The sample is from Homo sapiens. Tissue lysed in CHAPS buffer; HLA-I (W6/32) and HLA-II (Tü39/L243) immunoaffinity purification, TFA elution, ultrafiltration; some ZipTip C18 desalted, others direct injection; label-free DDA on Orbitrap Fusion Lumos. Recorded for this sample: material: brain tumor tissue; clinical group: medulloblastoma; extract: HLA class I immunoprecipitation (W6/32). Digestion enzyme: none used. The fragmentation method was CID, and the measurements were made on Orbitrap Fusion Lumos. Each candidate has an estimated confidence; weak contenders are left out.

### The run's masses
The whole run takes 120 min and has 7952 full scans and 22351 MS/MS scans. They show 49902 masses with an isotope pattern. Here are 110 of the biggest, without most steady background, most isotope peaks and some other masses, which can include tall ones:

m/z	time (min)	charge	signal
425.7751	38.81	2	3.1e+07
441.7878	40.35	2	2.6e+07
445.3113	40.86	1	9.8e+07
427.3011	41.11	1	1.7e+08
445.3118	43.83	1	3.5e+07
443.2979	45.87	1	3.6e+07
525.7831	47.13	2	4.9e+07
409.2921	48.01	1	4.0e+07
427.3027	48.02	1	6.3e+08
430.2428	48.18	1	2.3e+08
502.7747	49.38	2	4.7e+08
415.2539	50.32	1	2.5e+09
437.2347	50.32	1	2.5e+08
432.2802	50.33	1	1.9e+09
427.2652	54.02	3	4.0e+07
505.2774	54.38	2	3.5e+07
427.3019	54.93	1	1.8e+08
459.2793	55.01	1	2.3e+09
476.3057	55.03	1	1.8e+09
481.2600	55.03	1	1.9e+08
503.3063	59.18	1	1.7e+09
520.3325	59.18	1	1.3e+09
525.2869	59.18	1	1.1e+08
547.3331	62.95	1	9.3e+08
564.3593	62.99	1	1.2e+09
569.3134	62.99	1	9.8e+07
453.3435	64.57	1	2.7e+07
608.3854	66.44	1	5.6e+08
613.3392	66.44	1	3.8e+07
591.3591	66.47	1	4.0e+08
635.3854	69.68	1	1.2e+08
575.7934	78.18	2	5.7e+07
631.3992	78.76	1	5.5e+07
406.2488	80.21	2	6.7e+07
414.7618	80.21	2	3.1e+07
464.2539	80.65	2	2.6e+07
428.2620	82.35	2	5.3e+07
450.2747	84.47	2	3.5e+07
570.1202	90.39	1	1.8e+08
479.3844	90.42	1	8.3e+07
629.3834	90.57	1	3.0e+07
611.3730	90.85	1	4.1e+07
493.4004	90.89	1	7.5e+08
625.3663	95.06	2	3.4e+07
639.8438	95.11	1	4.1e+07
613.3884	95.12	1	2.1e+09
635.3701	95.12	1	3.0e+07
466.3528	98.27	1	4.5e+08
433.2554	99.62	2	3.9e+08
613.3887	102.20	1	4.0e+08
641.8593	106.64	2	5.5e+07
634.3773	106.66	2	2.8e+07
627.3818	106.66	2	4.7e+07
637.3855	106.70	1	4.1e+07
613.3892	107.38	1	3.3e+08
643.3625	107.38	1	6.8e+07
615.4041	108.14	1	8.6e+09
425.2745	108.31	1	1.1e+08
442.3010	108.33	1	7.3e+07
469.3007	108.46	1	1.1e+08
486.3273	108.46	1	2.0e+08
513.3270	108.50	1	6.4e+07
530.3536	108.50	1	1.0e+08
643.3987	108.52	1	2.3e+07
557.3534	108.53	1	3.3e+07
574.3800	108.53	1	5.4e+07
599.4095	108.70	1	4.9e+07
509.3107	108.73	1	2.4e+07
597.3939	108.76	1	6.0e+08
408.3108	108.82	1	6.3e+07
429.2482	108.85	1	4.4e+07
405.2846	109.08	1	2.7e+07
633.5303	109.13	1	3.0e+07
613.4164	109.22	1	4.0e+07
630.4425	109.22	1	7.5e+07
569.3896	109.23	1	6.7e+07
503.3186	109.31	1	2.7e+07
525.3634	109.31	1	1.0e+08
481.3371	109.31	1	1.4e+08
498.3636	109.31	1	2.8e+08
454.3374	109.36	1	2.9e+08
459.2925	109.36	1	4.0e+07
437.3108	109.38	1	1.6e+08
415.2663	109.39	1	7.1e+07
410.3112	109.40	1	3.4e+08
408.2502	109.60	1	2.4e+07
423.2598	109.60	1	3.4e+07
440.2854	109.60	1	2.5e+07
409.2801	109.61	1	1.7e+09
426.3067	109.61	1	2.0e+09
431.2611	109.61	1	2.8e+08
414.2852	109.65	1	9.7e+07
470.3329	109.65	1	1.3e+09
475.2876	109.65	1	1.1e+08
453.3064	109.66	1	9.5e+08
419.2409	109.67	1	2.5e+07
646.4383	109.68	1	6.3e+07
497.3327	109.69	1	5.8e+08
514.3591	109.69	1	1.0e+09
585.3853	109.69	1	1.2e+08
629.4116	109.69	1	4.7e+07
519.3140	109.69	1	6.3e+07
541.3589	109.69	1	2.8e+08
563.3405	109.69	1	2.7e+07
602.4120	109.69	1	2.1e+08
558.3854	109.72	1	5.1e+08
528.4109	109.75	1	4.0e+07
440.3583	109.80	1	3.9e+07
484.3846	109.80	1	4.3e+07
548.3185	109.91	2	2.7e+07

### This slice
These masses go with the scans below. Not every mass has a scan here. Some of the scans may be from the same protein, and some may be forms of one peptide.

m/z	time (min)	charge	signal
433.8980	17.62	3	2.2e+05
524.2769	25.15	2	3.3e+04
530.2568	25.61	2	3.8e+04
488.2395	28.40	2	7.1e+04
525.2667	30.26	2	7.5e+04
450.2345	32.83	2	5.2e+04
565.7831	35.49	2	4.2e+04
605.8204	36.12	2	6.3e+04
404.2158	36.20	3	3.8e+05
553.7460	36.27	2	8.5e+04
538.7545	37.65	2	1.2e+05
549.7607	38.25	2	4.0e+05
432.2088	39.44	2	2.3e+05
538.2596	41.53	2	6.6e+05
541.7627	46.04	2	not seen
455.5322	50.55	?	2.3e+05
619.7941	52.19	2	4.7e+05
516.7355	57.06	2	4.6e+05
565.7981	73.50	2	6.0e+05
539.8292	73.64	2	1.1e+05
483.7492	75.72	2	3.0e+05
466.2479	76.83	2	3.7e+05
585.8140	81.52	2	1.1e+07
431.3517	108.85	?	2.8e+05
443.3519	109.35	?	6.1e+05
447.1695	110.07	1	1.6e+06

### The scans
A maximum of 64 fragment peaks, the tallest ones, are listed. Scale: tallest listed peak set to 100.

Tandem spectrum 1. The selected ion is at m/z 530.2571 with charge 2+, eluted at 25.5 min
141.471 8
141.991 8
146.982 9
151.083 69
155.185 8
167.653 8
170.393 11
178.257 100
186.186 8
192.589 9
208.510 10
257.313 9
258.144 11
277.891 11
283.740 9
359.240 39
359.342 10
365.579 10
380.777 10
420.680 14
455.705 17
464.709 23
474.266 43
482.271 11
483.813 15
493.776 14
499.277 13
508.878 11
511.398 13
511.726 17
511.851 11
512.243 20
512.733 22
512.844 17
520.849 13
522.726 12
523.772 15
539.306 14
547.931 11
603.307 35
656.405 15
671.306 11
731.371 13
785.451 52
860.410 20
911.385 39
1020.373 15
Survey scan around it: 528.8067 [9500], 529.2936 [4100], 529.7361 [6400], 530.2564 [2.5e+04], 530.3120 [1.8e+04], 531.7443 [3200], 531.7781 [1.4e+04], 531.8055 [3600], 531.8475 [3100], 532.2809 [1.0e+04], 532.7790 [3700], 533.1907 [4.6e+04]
Likeliest peptide: QAEQEDRAL
Probability correct: 99%
Protein: Vigilin (HDLBP, Q00341)
Fragment annotation: y3 359.240 | y4 474.266 | y5 603.307 | y6 731.371 | y7 860.410 | b8++ 464.709 | b7-NH3++ 420.680 | b8-NH3 911.385 | b8-H2O++ 455.705

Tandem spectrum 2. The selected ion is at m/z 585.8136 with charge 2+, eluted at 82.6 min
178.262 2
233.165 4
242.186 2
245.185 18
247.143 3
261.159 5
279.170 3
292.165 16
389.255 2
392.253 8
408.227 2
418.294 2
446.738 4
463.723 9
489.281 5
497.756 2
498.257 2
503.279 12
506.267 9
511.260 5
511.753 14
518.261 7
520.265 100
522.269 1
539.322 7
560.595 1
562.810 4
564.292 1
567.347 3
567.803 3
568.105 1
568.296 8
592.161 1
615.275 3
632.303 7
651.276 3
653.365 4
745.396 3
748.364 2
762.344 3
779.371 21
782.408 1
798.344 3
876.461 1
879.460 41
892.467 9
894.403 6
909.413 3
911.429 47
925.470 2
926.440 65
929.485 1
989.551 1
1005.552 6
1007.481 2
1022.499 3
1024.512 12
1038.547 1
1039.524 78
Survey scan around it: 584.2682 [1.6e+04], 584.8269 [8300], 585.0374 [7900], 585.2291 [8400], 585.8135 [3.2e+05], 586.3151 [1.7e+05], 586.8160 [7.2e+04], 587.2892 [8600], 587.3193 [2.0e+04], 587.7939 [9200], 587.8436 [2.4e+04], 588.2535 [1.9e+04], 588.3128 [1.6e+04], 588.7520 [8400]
Likeliest peptide: KYPENFFLL
Probability correct: 99%
Protein: Serine/threonine-protein phosphatase PP1-beta catalytic subunit (PPP1CB, P62140) (or a close relative)
Fragment annotation: y2 245.185 | y3 392.253 | y4 539.322 | y5 653.365 | y6 782.408 | y7 879.460 | b2 292.165 | b4 518.261 | b5 632.303 | b6 779.371 | b7 926.440 | b7++ 463.723 | b8 1039.524 | b8++ 520.265 | y8-H2O 1024.512 | b5-NH3 615.275 | b6-NH3 762.344 | b7-NH3 909.413 | b8-NH3 1022.499 | b8-H2O++ 511.260 | b8-NH3++ 511.753 | internal FL-CO 233.165 | internal FL 261.159 | internal FFL 408.227 | internal NFFL 522.269 | internal PENFFL 748.364

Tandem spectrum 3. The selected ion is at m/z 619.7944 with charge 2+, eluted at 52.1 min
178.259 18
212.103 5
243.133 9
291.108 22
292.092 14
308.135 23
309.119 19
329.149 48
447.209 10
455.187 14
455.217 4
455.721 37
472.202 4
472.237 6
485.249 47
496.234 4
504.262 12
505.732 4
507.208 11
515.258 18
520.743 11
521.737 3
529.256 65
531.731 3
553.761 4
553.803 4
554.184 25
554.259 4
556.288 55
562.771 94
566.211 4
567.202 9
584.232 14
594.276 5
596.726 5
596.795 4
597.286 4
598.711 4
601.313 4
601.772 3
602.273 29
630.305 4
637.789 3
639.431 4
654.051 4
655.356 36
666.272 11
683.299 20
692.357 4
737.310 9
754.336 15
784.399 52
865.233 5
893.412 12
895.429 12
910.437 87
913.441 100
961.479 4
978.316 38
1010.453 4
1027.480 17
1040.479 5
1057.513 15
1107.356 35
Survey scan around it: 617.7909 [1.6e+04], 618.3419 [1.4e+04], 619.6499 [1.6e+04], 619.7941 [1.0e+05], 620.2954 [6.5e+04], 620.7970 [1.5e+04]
Likeliest peptide: NPNEEVARFY
Probability correct: 99%
Protein: Folate receptor beta (FOLR2, P14207) (or a close relative)
Fragment annotation: y2 329.149 | y3 485.249 | y4 556.288 | y5 655.356 | y6 784.399 | y7 913.441 | y8 1027.480 | y9++ 562.771 | b2 212.103 | b4 455.187 | b5 584.232 | b6 683.299 | b7 754.336 | b8 910.437 | b8++ 455.721 | b9 1057.513 | b9++ 529.256 | y7-H2O 895.429 | y8-NH3 1010.453 | y8-NH3++ 505.732 | y9-H2O++ 553.761 | y9-NH3++ 554.259 | b3-H2O 308.135 | b3-NH3 309.119 | b5-NH3 567.202 | b6-NH3 666.272 | b7-NH3 737.310 | b8-NH3 893.412 | b8-NH3++ 447.209 | b9-NH3 1040.479 | b9-NH3++ 520.743 | internal NEEV 472.202

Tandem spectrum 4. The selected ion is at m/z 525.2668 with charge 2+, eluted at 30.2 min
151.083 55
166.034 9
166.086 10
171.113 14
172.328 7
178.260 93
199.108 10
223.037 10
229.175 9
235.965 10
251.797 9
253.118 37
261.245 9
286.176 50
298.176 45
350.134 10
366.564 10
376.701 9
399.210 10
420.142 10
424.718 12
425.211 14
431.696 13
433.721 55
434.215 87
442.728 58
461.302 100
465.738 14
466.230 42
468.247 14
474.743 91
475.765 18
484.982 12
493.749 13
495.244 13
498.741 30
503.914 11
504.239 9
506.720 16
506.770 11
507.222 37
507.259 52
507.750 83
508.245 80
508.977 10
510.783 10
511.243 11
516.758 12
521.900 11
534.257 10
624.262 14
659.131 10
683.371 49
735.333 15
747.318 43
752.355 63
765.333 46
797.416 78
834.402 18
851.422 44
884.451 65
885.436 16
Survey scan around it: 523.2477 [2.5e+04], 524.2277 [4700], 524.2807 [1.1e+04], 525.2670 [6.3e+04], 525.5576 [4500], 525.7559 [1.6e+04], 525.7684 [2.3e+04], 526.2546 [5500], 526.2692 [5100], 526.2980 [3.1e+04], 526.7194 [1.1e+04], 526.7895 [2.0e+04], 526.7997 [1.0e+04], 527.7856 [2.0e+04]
Likeliest peptide: TPVKQENSF
Probability correct: 99%
Protein: Myocardin-related transcription factor A (MRTFA, Q969V6)
Fragment annotation: y1 166.086 | y2 253.118 | y5 624.262 | y6 752.355 | y7 851.422 | y8++ 474.743 | b2 199.108 | b3 298.176 | b6 683.371 | b7 797.416 | b7++ 399.210 | b8 884.451 | b8++ 442.728 | y3-NH3 350.134 | y6-NH3 735.333 | y7-NH3 834.402 | y8-H2O++ 465.738 | y8-NH3++ 466.230 | b8-H2O++ 433.721 | b8-NH3++ 434.215 | a2 171.113 | precursor-NH3++ 516.758

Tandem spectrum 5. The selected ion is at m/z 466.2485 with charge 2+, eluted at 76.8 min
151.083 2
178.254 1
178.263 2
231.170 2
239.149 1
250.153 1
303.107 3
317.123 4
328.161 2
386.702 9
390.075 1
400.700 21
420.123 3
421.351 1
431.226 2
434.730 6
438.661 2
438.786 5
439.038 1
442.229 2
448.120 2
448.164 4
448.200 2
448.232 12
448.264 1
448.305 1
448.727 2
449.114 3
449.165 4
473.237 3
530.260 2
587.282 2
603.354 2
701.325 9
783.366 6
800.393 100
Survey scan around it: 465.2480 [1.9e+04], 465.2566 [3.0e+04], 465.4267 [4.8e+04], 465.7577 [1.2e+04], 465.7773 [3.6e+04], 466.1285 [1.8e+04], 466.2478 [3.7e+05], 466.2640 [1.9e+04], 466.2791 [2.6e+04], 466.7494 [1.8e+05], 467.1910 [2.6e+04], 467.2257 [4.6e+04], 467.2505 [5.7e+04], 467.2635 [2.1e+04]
Likeliest peptide: LPDFGGNVL
Probability correct: 99%
Protein: Protein transport protein Sec16A (SEC16A, O15027)
Fragment annotation: y2 231.170 | b4 473.237 | b5 530.260 | b6 587.282 | b7 701.325 | b8 800.393 | y5-NH3 442.229 | b8-NH3 783.366 | internal GGNV 328.161

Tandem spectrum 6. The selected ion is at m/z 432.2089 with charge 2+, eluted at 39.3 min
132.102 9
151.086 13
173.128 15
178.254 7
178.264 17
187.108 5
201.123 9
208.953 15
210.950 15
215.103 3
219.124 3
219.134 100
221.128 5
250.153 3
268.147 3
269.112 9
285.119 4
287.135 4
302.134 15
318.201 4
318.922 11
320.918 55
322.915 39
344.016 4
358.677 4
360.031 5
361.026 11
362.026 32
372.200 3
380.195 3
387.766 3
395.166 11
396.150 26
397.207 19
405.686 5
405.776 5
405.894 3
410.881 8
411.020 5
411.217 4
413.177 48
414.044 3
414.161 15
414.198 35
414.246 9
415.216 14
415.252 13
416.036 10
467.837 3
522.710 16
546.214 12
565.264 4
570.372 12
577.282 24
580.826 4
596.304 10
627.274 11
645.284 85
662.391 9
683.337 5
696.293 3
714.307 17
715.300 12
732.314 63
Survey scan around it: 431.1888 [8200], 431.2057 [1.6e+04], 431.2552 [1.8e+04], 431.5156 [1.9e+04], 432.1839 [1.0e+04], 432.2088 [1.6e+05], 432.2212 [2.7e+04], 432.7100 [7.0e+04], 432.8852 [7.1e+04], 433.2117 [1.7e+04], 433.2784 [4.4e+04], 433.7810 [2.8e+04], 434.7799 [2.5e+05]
Likeliest peptide: SAQGSDVSL
Probability correct: 99%
Protein: HLA class I histocompatibility antigen, A alpha chain (HLA-A, P04439) (or a close relative)
Fragment annotation: y1 132.102 | y2 219.134 | y3 318.201 | y6 577.282 | b3 287.135 | b6 546.214 | b7 645.284 | b8 732.314 | y2-H2O 201.123 | y4-H2O 415.216 | b5-H2O 413.177 | b5-NH3 414.161 | b7-H2O 627.274 | b8-H2O 714.307 | internal VS 187.108 | internal DV 215.103 | internal SDV 302.134

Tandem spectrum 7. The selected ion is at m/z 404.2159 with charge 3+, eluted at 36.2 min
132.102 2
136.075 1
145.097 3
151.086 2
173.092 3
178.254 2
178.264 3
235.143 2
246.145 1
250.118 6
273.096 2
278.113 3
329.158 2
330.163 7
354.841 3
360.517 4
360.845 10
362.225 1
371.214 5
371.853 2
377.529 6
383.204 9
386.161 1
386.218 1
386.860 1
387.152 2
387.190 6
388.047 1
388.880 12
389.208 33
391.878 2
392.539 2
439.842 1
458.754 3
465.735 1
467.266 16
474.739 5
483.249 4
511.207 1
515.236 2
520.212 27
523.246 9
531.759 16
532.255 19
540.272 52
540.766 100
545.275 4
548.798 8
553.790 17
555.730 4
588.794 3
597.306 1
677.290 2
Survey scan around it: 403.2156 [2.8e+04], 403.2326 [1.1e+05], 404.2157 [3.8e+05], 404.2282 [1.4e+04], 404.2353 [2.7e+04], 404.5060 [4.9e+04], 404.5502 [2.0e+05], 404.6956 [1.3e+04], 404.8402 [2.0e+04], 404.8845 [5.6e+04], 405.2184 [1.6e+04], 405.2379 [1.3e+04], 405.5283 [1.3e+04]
Likeliest peptide: NYQKRFQNL
Probability correct: 99%
Protein: Opioid growth factor receptor (OGFR, Q9NZT2)
Fragment annotation: y1 132.102 | y2 246.145 | y7++ 467.266 | y8++ 548.798 | b2 278.113 | b7++ 483.249 | b8++ 540.272 | y7-NH3++ 458.754 | b7-NH3++ 474.739 | b8-NH3++ 531.759 | a2 250.118 | imm. Y 136.075

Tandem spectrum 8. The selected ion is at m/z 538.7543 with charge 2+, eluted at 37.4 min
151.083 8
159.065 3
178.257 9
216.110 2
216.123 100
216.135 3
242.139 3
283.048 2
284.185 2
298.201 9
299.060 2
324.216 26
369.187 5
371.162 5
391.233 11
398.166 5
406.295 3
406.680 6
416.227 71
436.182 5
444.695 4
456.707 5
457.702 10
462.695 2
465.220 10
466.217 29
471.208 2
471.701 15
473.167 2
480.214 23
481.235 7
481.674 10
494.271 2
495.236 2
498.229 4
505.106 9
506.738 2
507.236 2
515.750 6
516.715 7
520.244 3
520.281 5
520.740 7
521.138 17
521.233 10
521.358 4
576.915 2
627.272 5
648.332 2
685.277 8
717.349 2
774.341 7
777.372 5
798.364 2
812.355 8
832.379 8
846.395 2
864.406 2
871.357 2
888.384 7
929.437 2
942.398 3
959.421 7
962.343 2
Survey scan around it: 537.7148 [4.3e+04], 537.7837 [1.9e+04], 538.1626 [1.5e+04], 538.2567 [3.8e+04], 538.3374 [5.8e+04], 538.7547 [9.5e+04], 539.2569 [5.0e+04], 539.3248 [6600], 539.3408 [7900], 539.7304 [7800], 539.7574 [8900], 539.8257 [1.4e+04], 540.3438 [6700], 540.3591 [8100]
Likeliest peptide: FPDREENAV
Probability correct: 99%
Protein: Vigilin (HDLBP, Q00341)
Fragment annotation: y6 717.349 | y7 832.379 | y8 929.437 | y8++ 465.220 | b6 774.341 | b7 888.384 | b7++ 444.695 | b8 959.421 | b8++ 480.214 | y8-NH3++ 456.707 | b7-NH3 871.357 | b7-NH3++ 436.182 | b8-NH3 942.398 | b8-H2O++ 471.208 | b8-NH3++ 471.701
Looks chimeric with: NPSEQEPKF, charge 2, m/z 538.26; its peaks: y3 391.233 | y5 648.332 | b6 685.277 | y6 777.372 | y7 864.406

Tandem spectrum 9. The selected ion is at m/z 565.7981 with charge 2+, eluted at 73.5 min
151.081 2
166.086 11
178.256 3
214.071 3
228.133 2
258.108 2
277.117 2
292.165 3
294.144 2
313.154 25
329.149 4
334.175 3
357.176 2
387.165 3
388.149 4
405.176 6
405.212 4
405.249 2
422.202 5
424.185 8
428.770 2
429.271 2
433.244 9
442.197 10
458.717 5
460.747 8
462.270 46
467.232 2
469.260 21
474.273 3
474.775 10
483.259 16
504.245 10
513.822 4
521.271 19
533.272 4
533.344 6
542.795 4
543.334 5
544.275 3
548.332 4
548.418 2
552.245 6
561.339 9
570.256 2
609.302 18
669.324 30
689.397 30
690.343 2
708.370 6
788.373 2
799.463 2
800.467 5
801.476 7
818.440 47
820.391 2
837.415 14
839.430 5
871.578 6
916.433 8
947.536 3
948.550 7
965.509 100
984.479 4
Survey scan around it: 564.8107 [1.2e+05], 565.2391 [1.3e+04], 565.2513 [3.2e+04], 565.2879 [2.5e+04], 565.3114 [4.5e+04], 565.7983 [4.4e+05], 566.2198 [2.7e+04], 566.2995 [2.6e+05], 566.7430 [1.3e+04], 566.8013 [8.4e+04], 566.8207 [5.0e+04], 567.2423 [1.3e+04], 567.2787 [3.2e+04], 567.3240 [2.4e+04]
Likeliest peptide: KYGIVQEFF
Probability correct: 99%
Protein: Microtubule cross-linking factor 2 (MTCL2, O94964)
Fragment annotation: y1 166.086 | y2 313.154 | y3 442.197 | y4 570.256 | y5 669.324 | y7 839.430 | b2 292.165 | b4 462.270 | b5 561.339 | b6 689.397 | b7 818.440 | b8 965.509 | b8++ 483.259 | y3-H2O 424.185 | y4-H2O 552.245 | y8-H2O 984.479 | a5 533.344 | internal VQ 228.133 | internal QE 258.108 | internal EF 277.117 | internal YGI 334.175 | internal VQE 357.176 | internal QEF-H2O 387.165 | internal QEF 405.176 | internal YGIV 433.244 | internal VQEF 504.245

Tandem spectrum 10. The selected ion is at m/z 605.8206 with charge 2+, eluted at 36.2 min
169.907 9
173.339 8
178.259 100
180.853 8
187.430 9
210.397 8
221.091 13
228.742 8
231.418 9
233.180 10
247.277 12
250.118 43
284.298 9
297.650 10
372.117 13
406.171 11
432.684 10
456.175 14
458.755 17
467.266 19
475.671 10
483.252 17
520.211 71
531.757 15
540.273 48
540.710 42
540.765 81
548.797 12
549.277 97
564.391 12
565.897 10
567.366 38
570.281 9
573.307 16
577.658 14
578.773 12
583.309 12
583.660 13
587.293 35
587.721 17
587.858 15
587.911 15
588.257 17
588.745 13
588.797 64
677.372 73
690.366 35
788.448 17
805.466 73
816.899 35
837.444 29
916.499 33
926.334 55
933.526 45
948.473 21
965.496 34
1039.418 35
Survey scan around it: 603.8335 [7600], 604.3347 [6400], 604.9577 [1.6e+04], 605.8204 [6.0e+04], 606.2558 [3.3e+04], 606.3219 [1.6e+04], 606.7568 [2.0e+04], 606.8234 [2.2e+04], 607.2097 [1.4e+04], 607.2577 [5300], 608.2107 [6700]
The same neutral mass as scan 7, at another charge and at about the same time. Shared peaks include scan 7's b7++, b8++, y7++ and y8++.
Likeliest peptide: NYQKRFQNL
Probability correct: 99%
Protein: Opioid growth factor receptor (OGFR, Q9NZT2)
Fragment annotation: y5 677.372 | y6 805.466 | y7 933.526 | y7++ 467.266 | y8++ 548.797 | b3 406.171 | b5 690.366 | b7 965.496 | b7++ 483.252 | b8++ 540.273 | y7-NH3 916.499 | y7-NH3++ 458.755 | b7-NH3 948.473 | b8-NH3++ 531.757 | a2 250.118

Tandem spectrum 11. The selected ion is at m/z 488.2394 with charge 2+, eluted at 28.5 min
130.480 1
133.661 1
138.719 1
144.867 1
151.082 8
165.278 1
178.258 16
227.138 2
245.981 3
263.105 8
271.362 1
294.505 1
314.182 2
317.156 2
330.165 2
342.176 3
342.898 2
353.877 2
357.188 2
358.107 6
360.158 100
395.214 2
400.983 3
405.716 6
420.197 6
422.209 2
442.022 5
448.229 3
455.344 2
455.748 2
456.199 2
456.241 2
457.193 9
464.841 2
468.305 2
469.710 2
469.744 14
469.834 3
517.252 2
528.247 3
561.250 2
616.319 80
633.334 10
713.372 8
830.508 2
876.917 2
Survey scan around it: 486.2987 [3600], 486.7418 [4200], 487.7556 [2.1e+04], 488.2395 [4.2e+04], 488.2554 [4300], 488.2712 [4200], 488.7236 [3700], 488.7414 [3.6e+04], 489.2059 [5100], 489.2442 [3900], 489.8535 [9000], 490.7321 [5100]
Likeliest peptide: VPHNPAPPM[Oxidation]
Probability correct: 99%
Protein: Interferon-induced transmembrane protein 2 (IFITM2, Q01629)
Fragment annotation: y2 263.105 | y3 360.158 | y5 528.247 | b4 448.229 | b6 616.319 | b7 713.372 | b7++ 357.188 | b8++ 405.716 | precursor-CH4SO++ 456.241 | internal HNPA 420.197 | internal PHNPA 517.252

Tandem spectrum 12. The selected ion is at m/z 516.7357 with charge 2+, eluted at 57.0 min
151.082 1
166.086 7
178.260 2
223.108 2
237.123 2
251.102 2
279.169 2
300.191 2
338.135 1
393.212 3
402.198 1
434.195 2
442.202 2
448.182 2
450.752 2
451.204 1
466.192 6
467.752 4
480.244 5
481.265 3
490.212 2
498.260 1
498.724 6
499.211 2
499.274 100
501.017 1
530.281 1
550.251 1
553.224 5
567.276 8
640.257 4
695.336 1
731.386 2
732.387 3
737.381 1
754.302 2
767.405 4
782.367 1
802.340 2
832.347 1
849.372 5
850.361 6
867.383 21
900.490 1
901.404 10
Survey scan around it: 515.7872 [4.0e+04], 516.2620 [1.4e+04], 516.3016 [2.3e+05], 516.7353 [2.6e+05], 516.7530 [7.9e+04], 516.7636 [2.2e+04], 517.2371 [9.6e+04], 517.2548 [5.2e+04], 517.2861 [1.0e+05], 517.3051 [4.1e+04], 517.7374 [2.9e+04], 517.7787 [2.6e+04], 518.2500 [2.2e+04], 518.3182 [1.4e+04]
Likeliest peptide: SYSQSSNLF
Probability correct: 99%
Protein: Zinc finger protein 24 (ZNF24, P17028)
Fragment annotation: y1 166.086 | y2 279.169 | y3 393.212 | y4 480.244 | y5 567.276 | y6 695.336 | y7 782.367 | b2 251.102 | b3 338.135 | b4 466.192 | b5 553.224 | b6 640.257 | b7 754.302 | b8 867.383 | y5-NH3 550.251 | b4-H2O 448.182 | b8-H2O 849.372 | b8-NH3 850.361 | a2 223.108 | internal SSNL 402.198

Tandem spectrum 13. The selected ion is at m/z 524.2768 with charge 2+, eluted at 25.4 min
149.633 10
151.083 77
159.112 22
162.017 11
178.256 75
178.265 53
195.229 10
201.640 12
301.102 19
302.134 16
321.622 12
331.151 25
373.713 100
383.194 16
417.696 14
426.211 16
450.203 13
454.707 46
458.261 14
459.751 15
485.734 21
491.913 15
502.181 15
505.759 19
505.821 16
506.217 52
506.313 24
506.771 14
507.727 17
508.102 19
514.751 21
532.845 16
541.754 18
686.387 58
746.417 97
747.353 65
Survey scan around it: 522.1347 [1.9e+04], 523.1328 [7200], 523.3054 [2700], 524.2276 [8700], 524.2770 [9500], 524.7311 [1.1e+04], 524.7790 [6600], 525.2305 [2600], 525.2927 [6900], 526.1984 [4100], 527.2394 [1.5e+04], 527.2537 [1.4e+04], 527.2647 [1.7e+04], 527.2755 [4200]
Likeliest peptide: unassigned

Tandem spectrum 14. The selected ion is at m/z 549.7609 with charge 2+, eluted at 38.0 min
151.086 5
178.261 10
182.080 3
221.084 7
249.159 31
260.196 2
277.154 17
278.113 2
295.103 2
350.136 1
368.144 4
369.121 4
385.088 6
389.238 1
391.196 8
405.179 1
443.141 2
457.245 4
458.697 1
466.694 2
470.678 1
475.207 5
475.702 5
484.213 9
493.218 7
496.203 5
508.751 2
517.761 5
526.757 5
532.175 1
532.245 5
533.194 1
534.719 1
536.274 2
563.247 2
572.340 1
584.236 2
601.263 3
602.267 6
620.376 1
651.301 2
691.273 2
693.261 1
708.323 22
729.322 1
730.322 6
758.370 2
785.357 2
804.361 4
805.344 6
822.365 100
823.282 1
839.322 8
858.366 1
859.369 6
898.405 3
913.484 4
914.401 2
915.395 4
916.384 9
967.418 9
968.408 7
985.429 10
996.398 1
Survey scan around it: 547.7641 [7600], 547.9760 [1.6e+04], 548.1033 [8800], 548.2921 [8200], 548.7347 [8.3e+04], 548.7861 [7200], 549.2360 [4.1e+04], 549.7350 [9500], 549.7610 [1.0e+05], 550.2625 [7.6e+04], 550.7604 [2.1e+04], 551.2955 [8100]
Likeliest peptide: IYNGDM[Oxidation]EKI
Probability correct: 99%
Protein: BCL2/adenovirus E1B 19 kDa protein-interacting protein 3 (BNIP3, Q12983)
Fragment annotation: y2 260.196 | y3 389.238 | y4 536.274 | y5 651.301 | y6 708.323 | y7 822.365 | y8 985.429 | y8++ 493.218 | b2 277.154 | b3 391.196 | b5 563.247 | b7 839.322 | b8 967.418 | b8++ 484.213 | y7-CH4SO 758.370 | y7-H2O 804.361 | y7-NH3 805.344 | y8-NH3 968.408 | b8-H2O++ 475.207 | b8-NH3++ 475.702 | a2 249.159 | precursor-CH4SO++ 517.761 | internal YN 278.113 | internal M[Oxidation]EK 405.179
Looks chimeric with: QPM[Oxidation]EVQEGY, charge 2, m/z 548.73; its peaks: y1 182.080 | y3 368.144 | y4 496.203 | b5 601.263 | b6 729.322 | b7 858.366

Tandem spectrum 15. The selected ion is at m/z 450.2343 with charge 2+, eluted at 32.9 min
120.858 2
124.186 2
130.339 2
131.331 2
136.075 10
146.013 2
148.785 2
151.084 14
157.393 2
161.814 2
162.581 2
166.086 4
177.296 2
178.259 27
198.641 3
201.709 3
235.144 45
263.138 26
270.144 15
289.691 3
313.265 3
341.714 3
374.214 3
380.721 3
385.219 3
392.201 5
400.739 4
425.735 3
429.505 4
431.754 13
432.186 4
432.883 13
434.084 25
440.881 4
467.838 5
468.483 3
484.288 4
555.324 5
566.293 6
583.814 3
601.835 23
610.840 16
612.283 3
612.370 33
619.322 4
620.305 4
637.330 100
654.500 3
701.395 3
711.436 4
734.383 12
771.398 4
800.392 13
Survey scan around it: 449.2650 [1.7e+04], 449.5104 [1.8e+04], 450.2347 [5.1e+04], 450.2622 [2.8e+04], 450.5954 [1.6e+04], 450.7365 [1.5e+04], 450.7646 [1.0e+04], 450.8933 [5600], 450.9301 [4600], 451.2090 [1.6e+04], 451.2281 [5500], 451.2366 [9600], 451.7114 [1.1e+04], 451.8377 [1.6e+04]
Likeliest peptide: VYAKANSF
Probability correct: 90%
Lower-ranked matches: VYEVRSF [5%]
Protein: Vigilin (HDLBP, Q00341)
Fragment annotation for the leading candidate: y1 166.086 | y5 566.293 | y6 637.330 | y7 800.392 | b2 263.138 | b7 734.383 | y6-H2O 619.322 | y6-NH3 620.305 | a2 235.144 | internal AKAN 385.219 | imm. Y 136.075

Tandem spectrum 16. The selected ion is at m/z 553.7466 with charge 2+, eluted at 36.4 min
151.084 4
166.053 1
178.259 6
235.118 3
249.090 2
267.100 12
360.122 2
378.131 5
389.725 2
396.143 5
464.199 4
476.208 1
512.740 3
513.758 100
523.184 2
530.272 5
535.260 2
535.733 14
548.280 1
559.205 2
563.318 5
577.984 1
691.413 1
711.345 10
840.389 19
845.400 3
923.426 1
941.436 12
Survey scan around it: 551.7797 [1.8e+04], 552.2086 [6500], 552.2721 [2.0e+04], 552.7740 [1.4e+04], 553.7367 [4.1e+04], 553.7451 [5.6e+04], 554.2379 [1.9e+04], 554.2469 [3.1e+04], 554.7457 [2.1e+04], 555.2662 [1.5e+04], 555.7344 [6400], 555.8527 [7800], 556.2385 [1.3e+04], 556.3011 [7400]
Likeliest peptide: HPDVVYETM[Oxidation]
Probability correct: 99%
Protein: DCC-interacting protein 13-alpha (APPL1, Q9UKG1)
Fragment annotation: y1 166.053 | y2 267.100 | y3 396.143 | y4 559.205 | b2 235.118 | b5 548.280 | b6 711.345 | b7 840.389 | b8 941.436 | y2-H2O 249.090 | y3-H2O 378.131 | b5-H2O 530.272 | b8-H2O 923.426

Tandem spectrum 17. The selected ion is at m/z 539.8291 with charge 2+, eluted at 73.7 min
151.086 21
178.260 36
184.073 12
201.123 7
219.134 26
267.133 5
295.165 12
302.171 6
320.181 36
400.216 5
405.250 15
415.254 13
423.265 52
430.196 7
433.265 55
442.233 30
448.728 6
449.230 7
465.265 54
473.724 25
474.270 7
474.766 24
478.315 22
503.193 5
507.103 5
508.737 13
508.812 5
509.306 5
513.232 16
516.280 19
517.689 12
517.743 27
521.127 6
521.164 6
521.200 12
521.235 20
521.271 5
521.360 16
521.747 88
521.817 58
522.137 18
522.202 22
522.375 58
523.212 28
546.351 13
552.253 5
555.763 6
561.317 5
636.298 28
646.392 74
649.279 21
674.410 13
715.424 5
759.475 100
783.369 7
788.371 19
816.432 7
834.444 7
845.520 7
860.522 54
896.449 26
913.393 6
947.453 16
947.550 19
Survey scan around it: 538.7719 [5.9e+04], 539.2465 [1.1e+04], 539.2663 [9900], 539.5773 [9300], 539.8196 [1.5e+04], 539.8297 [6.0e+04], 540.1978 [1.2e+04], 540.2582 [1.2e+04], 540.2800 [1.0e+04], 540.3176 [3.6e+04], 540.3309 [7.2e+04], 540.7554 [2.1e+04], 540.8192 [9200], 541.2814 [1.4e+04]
Likeliest peptide: KYLQILTSL
Probability correct: 99%
Protein: Transmembrane protein 104 (TMEM104, Q8NE00)
Fragment annotation: y2 219.134 | y3 320.181 | y4 433.265 | y5 546.351 | y6 674.410 | b3 405.250 | b5 646.392 | b6 759.475 | b7 860.522 | b8 947.550 | y2-H2O 201.123 | y3-H2O 302.171 | y4-H2O 415.254 | b4-NH3 516.280

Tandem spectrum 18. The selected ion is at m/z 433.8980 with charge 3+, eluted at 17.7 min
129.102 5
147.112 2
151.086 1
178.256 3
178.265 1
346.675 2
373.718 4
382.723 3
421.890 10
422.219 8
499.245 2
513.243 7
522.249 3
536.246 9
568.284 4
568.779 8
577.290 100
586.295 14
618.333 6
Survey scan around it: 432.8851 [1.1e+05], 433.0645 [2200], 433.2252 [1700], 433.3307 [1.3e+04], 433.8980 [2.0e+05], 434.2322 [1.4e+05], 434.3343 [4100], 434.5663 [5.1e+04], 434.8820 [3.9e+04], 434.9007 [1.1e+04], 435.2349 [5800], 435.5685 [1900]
Likeliest peptide: unknown

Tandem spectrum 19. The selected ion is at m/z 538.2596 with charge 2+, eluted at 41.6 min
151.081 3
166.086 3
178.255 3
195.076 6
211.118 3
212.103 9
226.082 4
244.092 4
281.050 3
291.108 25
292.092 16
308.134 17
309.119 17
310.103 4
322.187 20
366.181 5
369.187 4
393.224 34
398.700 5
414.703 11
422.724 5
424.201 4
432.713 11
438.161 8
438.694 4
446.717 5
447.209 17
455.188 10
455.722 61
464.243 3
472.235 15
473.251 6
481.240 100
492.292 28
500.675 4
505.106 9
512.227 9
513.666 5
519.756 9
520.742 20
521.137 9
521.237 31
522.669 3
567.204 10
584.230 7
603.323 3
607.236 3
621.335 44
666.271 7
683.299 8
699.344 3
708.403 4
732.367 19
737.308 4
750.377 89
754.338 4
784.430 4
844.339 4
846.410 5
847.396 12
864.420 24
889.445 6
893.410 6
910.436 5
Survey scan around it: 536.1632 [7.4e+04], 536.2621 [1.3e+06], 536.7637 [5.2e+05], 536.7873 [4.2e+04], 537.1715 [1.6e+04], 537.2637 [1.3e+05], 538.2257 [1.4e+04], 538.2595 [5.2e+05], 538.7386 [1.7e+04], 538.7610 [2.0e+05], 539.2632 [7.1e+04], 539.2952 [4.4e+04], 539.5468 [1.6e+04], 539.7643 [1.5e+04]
Relative to scan 3, the neutral mass is about 163.07 Da lighter. The peaks in common include that scan's b2, b4, b5, b6, b7, b8 and b8++. Moved by the same mass: scan 3's y3 to 322.187 (y2 here), y4 to 393.224 (y3 here), y5 to 492.292 (y4 here), y6 to 621.335 (y5 here), y7 to 750.377 (y6 here).
Likeliest peptide: NPNEEVARF
Probability correct: 99%
Protein: Folate receptor beta (FOLR2, P14207) (or a close relative)
Fragment annotation: y1 166.086 | y2 322.187 | y3 393.224 | y4 492.292 | y5 621.335 | y6 750.377 | y7 864.420 | y7++ 432.713 | y8++ 481.240 | b2 212.103 | b4 455.188 | b5 584.230 | b6 683.299 | b7 754.338 | b8 910.436 | b8++ 455.722 | y5-H2O 603.323 | y6-H2O 732.367 | y7-H2O 846.410 | y7-NH3 847.396 | y7-NH3++ 424.201 | y8-H2O++ 472.235 | b2-NH3 195.076 | b3-H2O 308.134 | b3-NH3 309.119 | b4-NH3 438.161 | b5-NH3 567.204 | b6-NH3 666.271 | b7-NH3 737.308 | b8-NH3 893.410 | b8-H2O++ 446.717 | b8-NH3++ 447.209 | internal NE-H2O 226.082 | internal NE 244.092

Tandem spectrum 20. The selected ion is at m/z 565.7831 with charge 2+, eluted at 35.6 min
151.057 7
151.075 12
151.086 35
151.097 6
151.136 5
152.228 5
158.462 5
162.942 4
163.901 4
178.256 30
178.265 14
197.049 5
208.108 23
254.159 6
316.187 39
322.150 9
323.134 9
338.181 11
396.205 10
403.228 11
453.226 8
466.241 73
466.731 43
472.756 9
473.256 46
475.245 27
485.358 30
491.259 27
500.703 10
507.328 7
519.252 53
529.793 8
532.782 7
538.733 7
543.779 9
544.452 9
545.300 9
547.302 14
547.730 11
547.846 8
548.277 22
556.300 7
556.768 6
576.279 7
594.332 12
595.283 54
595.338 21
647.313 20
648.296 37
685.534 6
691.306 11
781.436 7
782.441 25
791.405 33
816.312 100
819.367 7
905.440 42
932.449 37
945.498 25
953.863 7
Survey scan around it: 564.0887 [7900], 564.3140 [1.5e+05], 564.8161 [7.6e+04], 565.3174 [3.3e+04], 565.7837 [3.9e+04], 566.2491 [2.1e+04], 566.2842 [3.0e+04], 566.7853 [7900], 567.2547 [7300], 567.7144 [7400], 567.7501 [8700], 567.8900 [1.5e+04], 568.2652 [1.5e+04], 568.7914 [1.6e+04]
Likeliest peptide: QPNPVEQRY
Probability correct: 99%
Protein: Myotubularin (MTM1, Q13496)
Fragment annotation: y2 338.181 | y3 466.241 | y4 595.283 | y6 791.405 | y6++ 396.205 | y7 905.440 | y7++ 453.226 | b8++ 475.245 | b2-H2O 208.108 | b3-H2O 322.150 | b3-NH3 323.134 | b5-NH3 519.252 | b6-H2O 647.313 | b6-NH3 648.296 | b8-NH3 932.449 | b8-NH3++ 466.731

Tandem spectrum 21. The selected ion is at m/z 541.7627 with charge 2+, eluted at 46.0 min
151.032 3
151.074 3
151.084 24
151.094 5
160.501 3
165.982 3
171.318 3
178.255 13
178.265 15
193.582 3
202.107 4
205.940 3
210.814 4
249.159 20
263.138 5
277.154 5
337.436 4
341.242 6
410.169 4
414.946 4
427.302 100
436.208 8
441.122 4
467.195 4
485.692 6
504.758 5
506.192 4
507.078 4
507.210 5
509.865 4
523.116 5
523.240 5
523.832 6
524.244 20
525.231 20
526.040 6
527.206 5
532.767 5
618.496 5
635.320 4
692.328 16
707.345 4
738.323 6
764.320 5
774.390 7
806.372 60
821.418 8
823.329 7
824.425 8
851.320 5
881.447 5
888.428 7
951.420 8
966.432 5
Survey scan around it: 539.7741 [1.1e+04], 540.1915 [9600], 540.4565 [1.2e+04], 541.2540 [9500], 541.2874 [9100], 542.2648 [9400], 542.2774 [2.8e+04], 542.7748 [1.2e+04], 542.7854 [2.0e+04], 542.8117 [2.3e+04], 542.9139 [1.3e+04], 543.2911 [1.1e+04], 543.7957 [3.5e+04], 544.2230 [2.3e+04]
Compared with scan 14, the neutral mass is about 16.00 Da lighter. Recurring here: that scan's b2. Moved by the same mass: scan 14's b7 to 823.329, b8 to 951.420, y6 to 692.328, y7 to 806.372.
Likeliest peptide: IYNGDMEKI
Probability correct: 95%
Protein: BCL2/adenovirus E1B 19 kDa protein-interacting protein 3 (BNIP3, Q12983)
Fragment annotation: y6 692.328 | y7 806.372 | b2 277.154 | b7 823.329 | b8 951.420 | a2 249.159

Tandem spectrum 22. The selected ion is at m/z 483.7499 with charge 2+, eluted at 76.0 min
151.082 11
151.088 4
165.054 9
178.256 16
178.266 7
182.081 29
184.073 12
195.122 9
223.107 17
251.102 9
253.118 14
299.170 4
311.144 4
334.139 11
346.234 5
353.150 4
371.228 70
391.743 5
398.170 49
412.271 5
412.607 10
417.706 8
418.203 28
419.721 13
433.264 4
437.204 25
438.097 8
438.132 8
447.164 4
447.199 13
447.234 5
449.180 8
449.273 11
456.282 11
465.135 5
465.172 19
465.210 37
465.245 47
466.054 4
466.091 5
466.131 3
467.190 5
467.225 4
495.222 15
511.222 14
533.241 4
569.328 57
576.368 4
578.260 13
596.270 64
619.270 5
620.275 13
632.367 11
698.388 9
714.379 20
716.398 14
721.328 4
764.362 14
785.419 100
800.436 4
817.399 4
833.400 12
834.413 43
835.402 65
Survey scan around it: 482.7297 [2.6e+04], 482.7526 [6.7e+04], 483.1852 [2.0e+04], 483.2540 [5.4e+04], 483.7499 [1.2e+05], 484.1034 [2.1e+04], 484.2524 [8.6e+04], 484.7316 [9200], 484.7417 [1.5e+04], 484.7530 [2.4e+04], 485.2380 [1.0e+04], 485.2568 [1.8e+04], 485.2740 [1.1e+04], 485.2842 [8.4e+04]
Likeliest peptide: SYFPTPAAL
Probability correct: 99%
Protein: Folate receptor beta (FOLR2, P14207) (or a close relative)
Fragment annotation: y4 371.228 | y6 569.328 | y7 716.398 | b2 251.102 | b3 398.170 | b4 495.222 | b5 596.270 | b7 764.362 | b8 835.402 | y7-H2O 698.388 | b5-H2O 578.260 | a2 223.107 | a4 467.225
Looks chimeric with: AFDPTSTLL, charge 2, m/z 482.75; its peaks: b3 334.139 | y3 346.234 | y4 433.264 | b6 619.270 | b8 833.400

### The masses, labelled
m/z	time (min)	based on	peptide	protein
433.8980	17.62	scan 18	not assigned	-
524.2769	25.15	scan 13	not assigned	-
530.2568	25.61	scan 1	QAEQEDRAL	HDLBP
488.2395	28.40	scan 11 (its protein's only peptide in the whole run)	VPHNPAPPM[Oxidation]	IFITM2 (rests on one peptide)
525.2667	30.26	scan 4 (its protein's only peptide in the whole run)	TPVKQENSF	MRTFA (rests on one peptide)
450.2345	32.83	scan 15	VYAKANSF	HDLBP
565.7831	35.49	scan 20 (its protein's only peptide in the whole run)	QPNPVEQRY	MTM1 (rests on one peptide)
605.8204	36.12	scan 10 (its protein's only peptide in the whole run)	NYQKRFQNL	OGFR (rests on one peptide)
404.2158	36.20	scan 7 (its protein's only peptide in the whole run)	NYQKRFQNL	OGFR (rests on one peptide)
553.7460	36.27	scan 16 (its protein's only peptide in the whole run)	HPDVVYETM[Oxidation]	APPL1 (rests on one peptide)
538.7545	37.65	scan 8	FPDREENAV	HDLBP
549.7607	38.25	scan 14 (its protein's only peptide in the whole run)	IYNGDM[Oxidation]EKI	BNIP3 (rests on one peptide)
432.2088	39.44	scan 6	SAQGSDVSL	HLA-A (or a close relative)
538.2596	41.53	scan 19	NPNEEVARF	FOLR2 (or a close relative)
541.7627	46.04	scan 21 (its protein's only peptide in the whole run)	IYNGDMEKI	BNIP3 (rests on one peptide)
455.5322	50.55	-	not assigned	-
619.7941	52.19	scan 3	NPNEEVARFY	FOLR2 (or a close relative)
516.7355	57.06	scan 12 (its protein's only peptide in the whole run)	SYSQSSNLF	ZNF24 (rests on one peptide)
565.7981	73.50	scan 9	KYGIVQEFF	MTCL2
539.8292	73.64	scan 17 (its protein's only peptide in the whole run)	KYLQILTSL	TMEM104 (rests on one peptide)
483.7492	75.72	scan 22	SYFPTPAAL	FOLR2 (or a close relative)
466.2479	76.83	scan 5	LPDFGGNVL	SEC16A
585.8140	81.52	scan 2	KYPENFFLL	PPP1CB (or a close relative)
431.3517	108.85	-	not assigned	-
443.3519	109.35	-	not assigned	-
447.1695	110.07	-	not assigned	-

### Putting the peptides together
- Scans 1, 8 and 15: 3 peptides of Vigilin (HDLBP, Q00341). These scans cover residues 357-364, 909-917 and 1042-1050 of its 1268 residues.
- Scans 3, 19 and 22: 3 peptides of Folate receptor beta (FOLR2, P14207). These scans cover residues 174-182 and 214-223 of its 255 residues. Each could also come from a close relative.